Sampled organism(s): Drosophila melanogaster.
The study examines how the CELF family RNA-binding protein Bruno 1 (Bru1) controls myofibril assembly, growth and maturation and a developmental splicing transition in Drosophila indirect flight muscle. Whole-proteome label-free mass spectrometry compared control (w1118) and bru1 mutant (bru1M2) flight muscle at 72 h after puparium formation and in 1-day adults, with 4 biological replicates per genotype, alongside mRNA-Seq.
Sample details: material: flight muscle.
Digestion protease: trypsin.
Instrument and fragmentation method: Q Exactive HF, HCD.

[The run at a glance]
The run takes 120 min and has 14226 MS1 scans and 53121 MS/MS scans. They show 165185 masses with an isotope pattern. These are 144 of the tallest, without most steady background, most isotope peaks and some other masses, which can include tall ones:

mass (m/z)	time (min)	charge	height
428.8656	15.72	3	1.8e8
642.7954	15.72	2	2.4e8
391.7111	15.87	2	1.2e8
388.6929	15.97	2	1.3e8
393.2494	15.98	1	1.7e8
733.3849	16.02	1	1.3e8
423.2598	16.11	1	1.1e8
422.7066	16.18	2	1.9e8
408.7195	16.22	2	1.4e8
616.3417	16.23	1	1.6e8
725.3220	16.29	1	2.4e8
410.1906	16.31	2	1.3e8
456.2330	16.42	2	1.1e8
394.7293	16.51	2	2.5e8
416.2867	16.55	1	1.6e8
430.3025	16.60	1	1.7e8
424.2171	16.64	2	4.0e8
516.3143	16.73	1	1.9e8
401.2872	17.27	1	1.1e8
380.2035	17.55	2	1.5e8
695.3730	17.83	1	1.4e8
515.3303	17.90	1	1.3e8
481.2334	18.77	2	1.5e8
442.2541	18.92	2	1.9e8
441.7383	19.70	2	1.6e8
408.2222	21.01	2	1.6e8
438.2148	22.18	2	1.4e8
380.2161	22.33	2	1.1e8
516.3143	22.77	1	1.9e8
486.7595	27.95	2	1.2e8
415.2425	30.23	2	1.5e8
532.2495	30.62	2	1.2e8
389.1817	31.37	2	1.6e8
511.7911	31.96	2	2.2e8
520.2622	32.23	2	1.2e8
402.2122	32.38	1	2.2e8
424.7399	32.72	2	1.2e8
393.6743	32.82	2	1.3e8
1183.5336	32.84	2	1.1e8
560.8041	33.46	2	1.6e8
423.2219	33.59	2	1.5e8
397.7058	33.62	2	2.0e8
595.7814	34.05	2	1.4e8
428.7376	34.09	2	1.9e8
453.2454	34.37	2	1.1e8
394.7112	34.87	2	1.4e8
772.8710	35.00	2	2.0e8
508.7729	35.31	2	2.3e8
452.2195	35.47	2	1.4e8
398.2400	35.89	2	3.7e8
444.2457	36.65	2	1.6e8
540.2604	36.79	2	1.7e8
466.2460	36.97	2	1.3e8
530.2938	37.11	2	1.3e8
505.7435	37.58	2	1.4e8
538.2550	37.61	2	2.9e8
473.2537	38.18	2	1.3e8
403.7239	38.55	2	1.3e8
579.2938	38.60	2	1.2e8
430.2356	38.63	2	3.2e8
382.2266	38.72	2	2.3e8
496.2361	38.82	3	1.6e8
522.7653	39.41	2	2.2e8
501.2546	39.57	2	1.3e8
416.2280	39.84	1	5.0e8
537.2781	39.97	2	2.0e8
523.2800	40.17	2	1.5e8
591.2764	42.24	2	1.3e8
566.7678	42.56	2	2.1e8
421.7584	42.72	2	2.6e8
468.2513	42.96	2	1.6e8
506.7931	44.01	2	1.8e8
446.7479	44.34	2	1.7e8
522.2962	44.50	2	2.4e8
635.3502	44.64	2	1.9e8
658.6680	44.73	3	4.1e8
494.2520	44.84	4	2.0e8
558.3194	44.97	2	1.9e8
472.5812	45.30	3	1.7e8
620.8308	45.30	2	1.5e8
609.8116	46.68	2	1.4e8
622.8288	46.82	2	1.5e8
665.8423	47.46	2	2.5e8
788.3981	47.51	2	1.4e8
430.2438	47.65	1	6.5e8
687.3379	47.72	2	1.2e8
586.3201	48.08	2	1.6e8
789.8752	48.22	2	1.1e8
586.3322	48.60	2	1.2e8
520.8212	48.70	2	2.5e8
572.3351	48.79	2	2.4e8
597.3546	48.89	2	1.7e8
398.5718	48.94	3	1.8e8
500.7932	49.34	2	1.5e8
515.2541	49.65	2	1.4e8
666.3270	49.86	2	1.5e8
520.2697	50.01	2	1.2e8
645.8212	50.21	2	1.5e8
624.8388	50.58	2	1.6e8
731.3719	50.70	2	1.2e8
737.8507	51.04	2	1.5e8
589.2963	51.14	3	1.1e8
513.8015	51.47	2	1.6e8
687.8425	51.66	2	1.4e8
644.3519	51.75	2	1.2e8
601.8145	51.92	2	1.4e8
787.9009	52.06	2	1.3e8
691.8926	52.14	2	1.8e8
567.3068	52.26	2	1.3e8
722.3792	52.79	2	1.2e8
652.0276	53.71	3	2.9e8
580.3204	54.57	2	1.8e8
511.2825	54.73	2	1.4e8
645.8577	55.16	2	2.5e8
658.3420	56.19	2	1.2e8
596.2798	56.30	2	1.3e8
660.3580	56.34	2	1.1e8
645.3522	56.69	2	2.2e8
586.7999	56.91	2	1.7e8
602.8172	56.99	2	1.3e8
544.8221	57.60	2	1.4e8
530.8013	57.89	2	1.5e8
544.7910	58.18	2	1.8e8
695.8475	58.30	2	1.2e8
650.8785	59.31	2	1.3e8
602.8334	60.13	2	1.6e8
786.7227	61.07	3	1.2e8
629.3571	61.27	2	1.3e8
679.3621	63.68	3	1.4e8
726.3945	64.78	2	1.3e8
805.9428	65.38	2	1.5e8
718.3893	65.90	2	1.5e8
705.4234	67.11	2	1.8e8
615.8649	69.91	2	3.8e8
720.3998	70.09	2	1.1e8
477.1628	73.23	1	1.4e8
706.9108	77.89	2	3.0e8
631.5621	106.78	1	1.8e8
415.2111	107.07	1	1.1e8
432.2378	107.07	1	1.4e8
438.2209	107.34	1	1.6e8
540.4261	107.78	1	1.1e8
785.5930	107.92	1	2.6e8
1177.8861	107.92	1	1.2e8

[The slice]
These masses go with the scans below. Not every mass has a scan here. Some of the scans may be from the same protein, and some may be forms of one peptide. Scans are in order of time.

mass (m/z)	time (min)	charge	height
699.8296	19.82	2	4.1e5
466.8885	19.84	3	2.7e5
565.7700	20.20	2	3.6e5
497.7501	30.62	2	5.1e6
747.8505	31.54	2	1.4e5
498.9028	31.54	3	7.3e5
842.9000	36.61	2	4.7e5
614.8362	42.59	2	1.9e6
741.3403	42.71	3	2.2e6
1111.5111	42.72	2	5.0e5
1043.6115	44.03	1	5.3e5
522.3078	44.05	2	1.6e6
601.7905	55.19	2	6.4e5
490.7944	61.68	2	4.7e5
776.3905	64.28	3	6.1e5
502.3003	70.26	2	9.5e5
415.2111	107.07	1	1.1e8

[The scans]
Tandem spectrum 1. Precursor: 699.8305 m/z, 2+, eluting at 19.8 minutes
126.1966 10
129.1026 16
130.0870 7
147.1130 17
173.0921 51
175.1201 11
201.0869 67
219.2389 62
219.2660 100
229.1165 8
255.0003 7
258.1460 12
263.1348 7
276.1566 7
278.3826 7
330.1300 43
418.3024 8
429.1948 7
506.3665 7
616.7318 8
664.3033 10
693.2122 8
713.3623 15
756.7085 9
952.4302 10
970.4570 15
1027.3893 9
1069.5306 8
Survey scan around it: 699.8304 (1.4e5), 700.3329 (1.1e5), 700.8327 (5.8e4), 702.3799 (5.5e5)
Best hit: AEEVEQHNSVEK, 99%
From: Sulfite oxidase, mitochondrial (shop, Q9VWP4)
Peaks accounted for: b2 201.0869; a2 173.0921; b3 330.1300; y1 147.1130; y1-H2O 129.1026; y8 970.4570; y6 713.3623; y2-H2O 258.1460; y11^2 664.3033; y8-H2O 952.4302; y9 1069.5306; internal EV 229.1165; y1-NH3 130.0870; y2 276.1566; b4 429.1948

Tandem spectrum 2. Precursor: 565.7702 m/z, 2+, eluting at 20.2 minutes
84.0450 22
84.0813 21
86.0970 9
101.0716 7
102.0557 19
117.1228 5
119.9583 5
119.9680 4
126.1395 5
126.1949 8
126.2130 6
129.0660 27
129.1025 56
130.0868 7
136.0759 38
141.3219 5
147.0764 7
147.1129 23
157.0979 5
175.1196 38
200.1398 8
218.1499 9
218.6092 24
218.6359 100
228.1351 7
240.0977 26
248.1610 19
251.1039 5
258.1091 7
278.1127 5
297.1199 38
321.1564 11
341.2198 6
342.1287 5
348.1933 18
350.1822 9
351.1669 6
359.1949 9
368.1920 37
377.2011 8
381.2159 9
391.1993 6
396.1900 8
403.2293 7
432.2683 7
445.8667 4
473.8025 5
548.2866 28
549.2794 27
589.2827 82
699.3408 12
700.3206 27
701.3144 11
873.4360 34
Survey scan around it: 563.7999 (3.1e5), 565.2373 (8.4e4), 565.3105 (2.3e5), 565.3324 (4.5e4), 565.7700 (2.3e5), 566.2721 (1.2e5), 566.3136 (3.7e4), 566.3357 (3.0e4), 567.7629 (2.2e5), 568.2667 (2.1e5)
Best hit: EQGVQPDETK, 99%
From: Sulfite oxidase, mitochondrial (shop, Q9VWP4)
Peaks accounted for: y5 589.2827; y1-H2O 129.1025; b3-H2O 297.1199; y8 873.4360; y6-NH3 700.3206; b2-H2O 240.0977; y1 147.1129; Imm-E-H2O 84.0450; Imm-K-NH3 84.0813; y2 248.1610; a1 102.0557; y3-H2O 359.1949; b4-H2O 396.1900; y3 377.2011; Imm-Q 101.0716; b2 258.1091; y1-NH3 130.0868; internal PDE 342.1287

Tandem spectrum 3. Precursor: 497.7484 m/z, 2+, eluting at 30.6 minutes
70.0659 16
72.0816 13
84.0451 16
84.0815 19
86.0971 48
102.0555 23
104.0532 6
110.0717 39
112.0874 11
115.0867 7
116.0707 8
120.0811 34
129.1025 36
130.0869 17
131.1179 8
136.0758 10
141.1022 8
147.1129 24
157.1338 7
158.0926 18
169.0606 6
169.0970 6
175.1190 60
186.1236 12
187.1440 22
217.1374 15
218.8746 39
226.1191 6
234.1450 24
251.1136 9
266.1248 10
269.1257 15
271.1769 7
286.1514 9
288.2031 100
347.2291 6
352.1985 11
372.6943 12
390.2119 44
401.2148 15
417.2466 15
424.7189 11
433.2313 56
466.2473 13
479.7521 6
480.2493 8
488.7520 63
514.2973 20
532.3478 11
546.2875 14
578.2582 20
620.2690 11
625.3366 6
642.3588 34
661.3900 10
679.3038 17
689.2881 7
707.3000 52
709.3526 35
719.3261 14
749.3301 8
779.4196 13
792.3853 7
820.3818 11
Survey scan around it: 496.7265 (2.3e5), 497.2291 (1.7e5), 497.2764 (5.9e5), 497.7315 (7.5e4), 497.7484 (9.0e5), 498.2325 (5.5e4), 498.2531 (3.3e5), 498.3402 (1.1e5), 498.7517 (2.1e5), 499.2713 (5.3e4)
Best hit: ERYEELR, 90%
From: Large ribosomal subunit protein uL16 (RpL10, O61231)
Peaks accounted for: y2 288.2031; y1 175.1190; y6^2 433.2313; b5 707.3000; Imm-L/I 86.0971; y5 709.3526; a1 102.0555; b4 578.2582; y1-NH3 158.0926; a5 679.3038; Imm-E-H2O 84.0451; b2-NH3 269.1257; y3 417.2466; y4 546.2875; y6-NH3^2 424.7189; Imm-R-NH3 112.0874; b6 820.3818; Imm-Y 136.0758; b2 286.1514; a6 792.3853; b5-H2O 689.2881; y2-NH3 271.1769

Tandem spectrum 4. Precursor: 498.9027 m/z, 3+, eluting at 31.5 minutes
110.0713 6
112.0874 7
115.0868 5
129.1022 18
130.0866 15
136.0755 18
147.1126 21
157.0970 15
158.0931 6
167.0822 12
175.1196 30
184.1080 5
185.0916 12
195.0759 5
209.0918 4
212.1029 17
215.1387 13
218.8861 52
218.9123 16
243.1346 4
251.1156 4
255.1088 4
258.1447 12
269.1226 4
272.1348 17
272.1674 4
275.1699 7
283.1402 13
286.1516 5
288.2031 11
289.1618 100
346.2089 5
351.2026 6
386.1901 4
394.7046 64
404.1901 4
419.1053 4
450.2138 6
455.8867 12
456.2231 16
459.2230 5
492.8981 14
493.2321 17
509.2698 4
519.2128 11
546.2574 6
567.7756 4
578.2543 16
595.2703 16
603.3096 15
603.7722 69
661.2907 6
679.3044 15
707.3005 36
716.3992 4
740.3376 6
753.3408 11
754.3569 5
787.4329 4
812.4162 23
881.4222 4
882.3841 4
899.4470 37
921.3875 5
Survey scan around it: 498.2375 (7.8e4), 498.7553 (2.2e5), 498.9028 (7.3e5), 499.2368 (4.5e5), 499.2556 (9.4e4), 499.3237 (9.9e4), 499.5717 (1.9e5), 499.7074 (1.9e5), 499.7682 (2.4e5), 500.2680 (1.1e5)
Compared with scan 3, this peptide measures about 500.20 Da heavier. Shared peaks include that scan's b2, b4, b5 and y1.
Best hit: ERYEELRDDNR, 99%
From: Large ribosomal subunit protein uL16 (RpL10, O61231)
Peaks accounted for: y2 289.1618; b9^2 603.7722; y6^2 394.7046; y7-H2O 899.4470; b5 707.3005; y1 175.1196; Imm-Y 136.0755; y2-NH3 272.1348; p-NH3^3 493.2321; b4 578.2543; y10^3 M+1 456.2231; b9-NH3^2 595.2703; a5 679.3044; p-H2O^3 492.8981; internal EL-CO 215.1387; y10^3 455.8867; y4 519.2128; Imm-R-NH3 112.0874; y7-H2O^2 450.2138; y1-NH3 158.0931; b8^2 546.2574; y7^2 459.2230; b2 286.1516; b2-NH3 269.1226; internal EL 243.1346; y6-NH3^2 386.1901; y3 404.1901

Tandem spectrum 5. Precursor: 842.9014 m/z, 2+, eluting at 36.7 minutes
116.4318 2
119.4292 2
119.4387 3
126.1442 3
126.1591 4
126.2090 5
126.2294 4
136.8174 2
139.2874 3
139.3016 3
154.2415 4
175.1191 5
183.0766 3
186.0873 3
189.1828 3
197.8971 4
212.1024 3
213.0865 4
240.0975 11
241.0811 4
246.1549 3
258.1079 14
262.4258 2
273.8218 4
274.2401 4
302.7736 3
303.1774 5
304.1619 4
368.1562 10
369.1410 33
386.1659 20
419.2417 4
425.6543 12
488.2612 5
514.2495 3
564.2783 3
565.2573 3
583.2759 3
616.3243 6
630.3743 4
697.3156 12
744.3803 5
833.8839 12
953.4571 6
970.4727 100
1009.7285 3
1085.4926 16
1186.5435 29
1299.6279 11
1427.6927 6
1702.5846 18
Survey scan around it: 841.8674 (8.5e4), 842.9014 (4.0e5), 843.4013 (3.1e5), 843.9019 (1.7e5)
Best hit: QEQLTDPEQQQNAR, 99%
From: Protein windbeutel (wbl, O44342)
Peaks accounted for: y8 970.4727; b3-NH3 369.1410; y10 1186.5435; b3 386.1659; y9 1085.4926; b2 258.1079; p-H2O^2 833.8839; b6-H2O 697.3156; b2-H2O 240.0975; y11 1299.6279; b3-H2O 368.1562; y5 616.3243; y12 1427.6927; y8-NH3 953.4571; y1 175.1191; y4 488.2612; y6 744.3803; b2-NH3 241.0811; internal DP 213.0865; b5-NH3 583.2759; internal NA 186.0873; y2 246.1549

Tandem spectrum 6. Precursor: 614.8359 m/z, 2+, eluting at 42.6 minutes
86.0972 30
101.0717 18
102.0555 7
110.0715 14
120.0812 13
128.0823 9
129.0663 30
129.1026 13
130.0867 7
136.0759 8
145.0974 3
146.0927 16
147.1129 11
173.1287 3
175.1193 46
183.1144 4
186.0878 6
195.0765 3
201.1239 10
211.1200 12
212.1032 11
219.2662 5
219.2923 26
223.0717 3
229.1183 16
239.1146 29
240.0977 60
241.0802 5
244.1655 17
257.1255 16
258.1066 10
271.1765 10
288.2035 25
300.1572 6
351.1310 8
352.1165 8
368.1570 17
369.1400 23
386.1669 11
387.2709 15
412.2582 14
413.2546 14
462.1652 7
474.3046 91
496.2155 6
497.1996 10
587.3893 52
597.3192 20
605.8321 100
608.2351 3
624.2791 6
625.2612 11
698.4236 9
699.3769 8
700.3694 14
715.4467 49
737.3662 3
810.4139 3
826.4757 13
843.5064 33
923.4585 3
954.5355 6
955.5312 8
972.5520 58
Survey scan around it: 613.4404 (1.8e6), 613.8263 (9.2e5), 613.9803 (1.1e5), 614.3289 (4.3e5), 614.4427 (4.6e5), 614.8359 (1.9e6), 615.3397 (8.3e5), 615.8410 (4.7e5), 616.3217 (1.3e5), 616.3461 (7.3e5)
Best hit: QQEQQISVLR, 99%
From: FI14705p (CG5376-RA, F3YDD3)
Peaks accounted for: p-H2O^2 605.8321; y4 474.3046; b2-NH3 240.0977; y8 972.5520; y5 587.3893; y6 715.4467; y1 175.1193; y7 843.5064; Imm-L/I 86.0972; b2-H2O 239.1146; y2 288.2035; b3-NH3 369.1400; a1 101.0717; b3-H2O 368.1570; b2 257.1255; y3 387.2709; y7-H2O^2 413.2546; y7-NH3 826.4757; b3 386.1669; b5-NH3 625.2612; internal QE 258.1066; y2-NH3 271.1765; internal IS 201.1239; b4-NH3 497.1996; y6-NH3 698.4236; y8-NH3 955.5312; Imm-E 102.0555; b5-H2O 624.2791; y8-H2O 954.5355; b4-H2O 496.2155; internal IS-H2O 183.1144; b6-H2O 737.3662; internal IS-CO 173.1287; b8-H2O 923.4585

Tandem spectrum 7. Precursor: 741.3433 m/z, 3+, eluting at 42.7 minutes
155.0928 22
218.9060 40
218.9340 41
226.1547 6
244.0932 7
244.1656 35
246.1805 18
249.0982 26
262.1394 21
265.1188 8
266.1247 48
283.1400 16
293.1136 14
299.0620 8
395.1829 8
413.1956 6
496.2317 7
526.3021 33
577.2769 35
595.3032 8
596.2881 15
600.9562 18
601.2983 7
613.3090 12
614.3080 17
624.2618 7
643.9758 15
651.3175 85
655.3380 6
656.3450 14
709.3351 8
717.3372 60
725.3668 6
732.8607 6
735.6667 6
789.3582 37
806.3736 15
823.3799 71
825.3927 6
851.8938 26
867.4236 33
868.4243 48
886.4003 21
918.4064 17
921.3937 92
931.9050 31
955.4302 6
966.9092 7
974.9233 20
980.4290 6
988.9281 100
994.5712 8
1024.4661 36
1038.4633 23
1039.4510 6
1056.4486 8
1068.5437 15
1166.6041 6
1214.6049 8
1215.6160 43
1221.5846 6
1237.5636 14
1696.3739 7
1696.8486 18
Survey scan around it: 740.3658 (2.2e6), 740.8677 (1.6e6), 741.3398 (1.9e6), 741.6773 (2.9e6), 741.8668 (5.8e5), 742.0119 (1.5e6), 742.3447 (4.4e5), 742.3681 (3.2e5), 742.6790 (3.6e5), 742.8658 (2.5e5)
Best hit: YEELRDDNRLEPDGC(+57.02)NVK, 99%
From: Large ribosomal subunit protein uL16 (RpL10, O61231)
Peaks accounted for: b16^2 988.9281; b7 921.3937; y11^2 651.3175; b13^2 823.3799; b11^2 717.3372; y7 789.3582; y5 577.2769; b15^2 931.9050; b14^2 851.8938; b17^2 1038.4633; y2 246.1805; y8 918.4064; y16^3 643.9758; b6 806.3736; b2 293.1136; y7^2 395.1829; a2 265.1188; p-NH3^3 735.6667

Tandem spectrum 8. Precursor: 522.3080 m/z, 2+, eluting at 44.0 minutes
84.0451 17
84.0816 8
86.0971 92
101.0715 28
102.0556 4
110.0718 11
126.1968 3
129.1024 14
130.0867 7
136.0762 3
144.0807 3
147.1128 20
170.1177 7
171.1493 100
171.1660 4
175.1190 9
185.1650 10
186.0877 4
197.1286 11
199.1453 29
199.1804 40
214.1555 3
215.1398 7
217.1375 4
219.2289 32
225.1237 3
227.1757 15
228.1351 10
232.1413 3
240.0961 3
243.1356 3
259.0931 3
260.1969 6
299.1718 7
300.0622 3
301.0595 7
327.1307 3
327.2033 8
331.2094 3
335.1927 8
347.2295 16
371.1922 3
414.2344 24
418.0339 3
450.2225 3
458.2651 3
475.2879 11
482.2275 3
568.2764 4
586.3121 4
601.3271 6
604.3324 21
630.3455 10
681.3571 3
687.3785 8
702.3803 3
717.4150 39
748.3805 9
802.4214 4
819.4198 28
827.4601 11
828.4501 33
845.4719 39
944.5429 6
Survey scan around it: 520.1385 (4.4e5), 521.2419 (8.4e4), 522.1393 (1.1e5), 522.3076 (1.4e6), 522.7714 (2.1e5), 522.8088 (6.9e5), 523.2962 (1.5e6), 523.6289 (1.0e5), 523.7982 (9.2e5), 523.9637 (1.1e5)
Best hit: VVQLEQSLK, 99%
From: FI14705p (CG5376-RA, F3YDD3)
Peaks accounted for: a2 171.1493; Imm-L/I 86.0971; y7 845.4719; y6 717.4150; y7-NH3 828.4501; b2 199.1453; Imm-Q 101.0715; y7-H2O^2 414.2344; y5 604.3324; y1 147.1128; Imm-E-H2O 84.0451; y3 347.2295; y1-H2O 129.1024; y7-H2O 827.4601; y4 475.2879; internal VQ 228.1351; Imm-K-NH3 84.0816; b3 327.2033; internal LE-CO 215.1398; y1-NH3 130.0867; y8 944.5429; y2 260.1969; Imm-E 102.0556; internal QLE 371.1922; y4-NH3 458.2651; internal LE-H2O 225.1237; internal LE 243.1356

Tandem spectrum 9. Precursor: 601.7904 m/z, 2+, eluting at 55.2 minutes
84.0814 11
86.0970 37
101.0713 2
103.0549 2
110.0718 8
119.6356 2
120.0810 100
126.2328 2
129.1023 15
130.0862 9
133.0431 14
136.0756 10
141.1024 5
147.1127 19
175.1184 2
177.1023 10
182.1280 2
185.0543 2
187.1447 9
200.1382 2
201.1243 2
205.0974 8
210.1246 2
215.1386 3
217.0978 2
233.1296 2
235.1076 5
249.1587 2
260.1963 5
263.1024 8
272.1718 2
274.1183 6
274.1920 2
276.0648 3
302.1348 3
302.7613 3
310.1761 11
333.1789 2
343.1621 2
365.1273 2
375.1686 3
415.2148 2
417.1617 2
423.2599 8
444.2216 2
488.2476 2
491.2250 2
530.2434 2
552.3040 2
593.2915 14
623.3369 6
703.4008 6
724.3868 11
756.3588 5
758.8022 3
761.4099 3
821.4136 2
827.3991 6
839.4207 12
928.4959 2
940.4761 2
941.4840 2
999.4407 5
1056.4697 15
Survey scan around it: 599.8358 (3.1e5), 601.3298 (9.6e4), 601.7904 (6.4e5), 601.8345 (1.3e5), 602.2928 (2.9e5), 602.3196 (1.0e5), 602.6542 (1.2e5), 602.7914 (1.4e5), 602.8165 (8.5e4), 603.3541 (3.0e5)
Best hit: FDIAYPYGEK, 99%
From: Protein windbeutel (wbl, O44342)
Peaks accounted for: Imm-F 120.0810; Imm-L/I 86.0970; y1 147.1127; y1-H2O 129.1023; b9 1056.4697; y5 593.2915; Imm-K-NH3 84.0814; Imm-Y 136.0756; y1-NH3 130.0862; b2 263.1024; y7 827.3991; a2 235.1076; y6 756.3588; y3 333.1789; y8 M+1 941.4840; y8 940.4761

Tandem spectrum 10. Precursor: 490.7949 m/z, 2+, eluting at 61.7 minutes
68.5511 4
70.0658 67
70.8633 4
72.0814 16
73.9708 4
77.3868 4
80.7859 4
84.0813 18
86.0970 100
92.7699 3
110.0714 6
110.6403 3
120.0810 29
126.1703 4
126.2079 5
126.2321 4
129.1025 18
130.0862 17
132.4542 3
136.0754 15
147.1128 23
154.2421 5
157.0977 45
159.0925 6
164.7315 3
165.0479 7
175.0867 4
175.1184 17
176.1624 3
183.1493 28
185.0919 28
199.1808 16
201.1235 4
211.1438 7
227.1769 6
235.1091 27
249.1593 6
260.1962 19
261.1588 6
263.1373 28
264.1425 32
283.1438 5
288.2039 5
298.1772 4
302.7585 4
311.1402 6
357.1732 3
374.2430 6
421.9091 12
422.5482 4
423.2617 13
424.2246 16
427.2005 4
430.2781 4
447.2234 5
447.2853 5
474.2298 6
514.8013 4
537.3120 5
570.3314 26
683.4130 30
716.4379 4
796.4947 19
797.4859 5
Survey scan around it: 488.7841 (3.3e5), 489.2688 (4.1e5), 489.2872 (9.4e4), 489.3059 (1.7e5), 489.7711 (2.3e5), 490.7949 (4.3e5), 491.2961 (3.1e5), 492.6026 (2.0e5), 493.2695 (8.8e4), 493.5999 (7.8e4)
Best hit: SPIIFYLK, 99%
From: MIP14966p (CG14762-RA, D0Z756)
Peaks accounted for: Imm-L/I 86.0970; Imm-P 70.0658; a2 157.0977; y5 683.4130; Imm-F 120.0810; internal PI-CO 183.1493; b2 185.0919; y4 570.3314; y1 147.1128; y2 260.1962; y6 796.4947; Imm-K-NH3 84.0813; y1-H2O 129.1025; y1-NH3 130.0862; internal II-CO 199.1808; internal IFY 424.2246; Imm-Y 136.0754; y3 423.2617; internal PI 211.1438; internal IF 261.1588; internal II 227.1769; internal IIF 374.2430; internal FY 311.1402; internal FY-CO 283.1438; y7^2 447.2853; b3 298.1772

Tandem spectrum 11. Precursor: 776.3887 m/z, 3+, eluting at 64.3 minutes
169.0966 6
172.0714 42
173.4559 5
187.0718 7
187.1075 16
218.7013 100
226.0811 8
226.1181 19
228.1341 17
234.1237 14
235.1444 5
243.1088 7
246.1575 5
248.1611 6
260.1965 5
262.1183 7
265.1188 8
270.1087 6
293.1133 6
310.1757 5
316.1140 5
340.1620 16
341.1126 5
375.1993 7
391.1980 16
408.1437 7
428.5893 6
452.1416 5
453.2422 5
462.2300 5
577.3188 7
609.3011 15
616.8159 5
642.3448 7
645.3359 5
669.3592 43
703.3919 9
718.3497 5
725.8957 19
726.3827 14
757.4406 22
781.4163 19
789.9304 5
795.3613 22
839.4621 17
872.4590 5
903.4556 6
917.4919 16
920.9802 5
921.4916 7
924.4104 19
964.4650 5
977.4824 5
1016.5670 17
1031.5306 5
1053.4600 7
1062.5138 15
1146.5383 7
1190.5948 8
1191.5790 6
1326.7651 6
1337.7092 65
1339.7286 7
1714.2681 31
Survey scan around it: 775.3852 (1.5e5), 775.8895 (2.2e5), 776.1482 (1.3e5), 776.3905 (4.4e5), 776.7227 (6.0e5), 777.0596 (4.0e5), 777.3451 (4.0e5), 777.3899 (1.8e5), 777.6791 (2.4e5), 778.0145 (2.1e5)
Best hit: GNADEYVQLPSHVDVTLDNLK, 99%
From: Protein windbeutel (wbl, O44342)
Peaks accounted for: y12 1337.7092; y12^2 669.3592; b2 172.0714; y14-NH3^2 781.4163; y13^2 725.8957; y9 1016.5670; y15^2 839.4621; internal YVQ 391.1980; y8 917.4919; y6 703.3919; b3-NH3 226.0811; b3 243.1088; y10^2 577.3188; b18^2 977.4824; y14^2 789.9304; internal ADE 316.1140; y2 260.1965; b4-NH3 341.1126; y16^2 920.9802
Looks chimeric with: AFVHWYVGEGMEEGEFSEAR (3+, m/z 777.34): y2 246.1575; y3 375.1993; y4 462.2300; y5 609.3011; y7 795.3613; b7 903.4556; y8 924.4104; b10 1146.5383

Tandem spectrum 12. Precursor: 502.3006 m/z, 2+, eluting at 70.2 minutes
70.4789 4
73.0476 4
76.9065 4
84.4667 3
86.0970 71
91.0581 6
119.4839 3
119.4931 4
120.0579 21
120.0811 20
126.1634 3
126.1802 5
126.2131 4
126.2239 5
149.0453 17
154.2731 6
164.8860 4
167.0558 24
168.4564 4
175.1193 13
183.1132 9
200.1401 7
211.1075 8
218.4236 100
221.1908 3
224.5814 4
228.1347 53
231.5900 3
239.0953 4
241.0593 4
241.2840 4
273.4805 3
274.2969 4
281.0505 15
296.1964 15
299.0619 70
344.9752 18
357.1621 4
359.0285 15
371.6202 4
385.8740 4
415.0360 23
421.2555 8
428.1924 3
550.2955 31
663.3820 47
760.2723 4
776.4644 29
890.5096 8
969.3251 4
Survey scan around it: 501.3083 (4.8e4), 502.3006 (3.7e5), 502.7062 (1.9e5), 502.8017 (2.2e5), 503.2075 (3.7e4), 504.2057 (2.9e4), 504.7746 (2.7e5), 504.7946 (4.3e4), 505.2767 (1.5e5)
Best hit: LNILEVFR, 99%
From: Protein windbeutel (wbl, O44342)
Peaks accounted for: Imm-L/I 86.0970; b2 228.1347; y5 663.3820; y4 550.2955; y6 776.4644; Imm-F 120.0811; y1 175.1193; b2-NH3 211.1075; y7 890.5096; y3 421.2555; a2 200.1401

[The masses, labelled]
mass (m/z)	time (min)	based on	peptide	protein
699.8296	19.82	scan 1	AEEVEQHNSVEK	shop
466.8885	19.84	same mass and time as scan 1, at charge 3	AEEVEQHNSVEK	shop
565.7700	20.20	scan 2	EQGVQPDETK	shop
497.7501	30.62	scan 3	ERYEELR	RpL10
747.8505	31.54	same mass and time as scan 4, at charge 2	ERYEELRDDNR	RpL10
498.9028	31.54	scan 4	ERYEELRDDNR	RpL10
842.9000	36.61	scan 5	QEQLTDPEQQQNAR	wbl
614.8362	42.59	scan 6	QQEQQISVLR	FI14705p (F3YDD3)
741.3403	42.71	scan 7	YEELRDDNRLEPDGC(+57.02)NVK	RpL10
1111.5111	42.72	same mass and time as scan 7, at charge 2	YEELRDDNRLEPDGC(+57.02)NVK	RpL10
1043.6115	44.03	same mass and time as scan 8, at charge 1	VVQLEQSLK	FI14705p (F3YDD3)
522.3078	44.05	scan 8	VVQLEQSLK	FI14705p (F3YDD3)
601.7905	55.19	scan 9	FDIAYPYGEK	wbl
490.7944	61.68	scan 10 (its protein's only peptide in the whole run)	SPIIFYLK	MIP14966p (D0Z756) (rests on one peptide)
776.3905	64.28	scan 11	GNADEYVQLPSHVDVTLDNLK	wbl
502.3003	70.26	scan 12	LNILEVFR	wbl
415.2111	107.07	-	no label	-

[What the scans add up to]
- Scans 1 and 2: 2 peptides of Sulfite oxidase, mitochondrial (shop, Q9VWP4). These scans cover residues 113-124 and 327-336 of its 573 residues.
- Scans 3, 4 and 7: 3 peptides of Large ribosomal subunit protein uL16 (RpL10, O61231). These scans cover residues 179-198 of its 218 residues.
- Scans 5, 9, 11 and 12: 4 peptides of Protein windbeutel (wbl, O44342). These scans cover residues 49-58, 113-133, 179-192 and 236-243 of its 257 residues.
- Scans 6 and 8: 2 peptides of FI14705p (CG5376-RA, F3YDD3). These scans cover residues 103-111 and 148-157 of its 253 residues.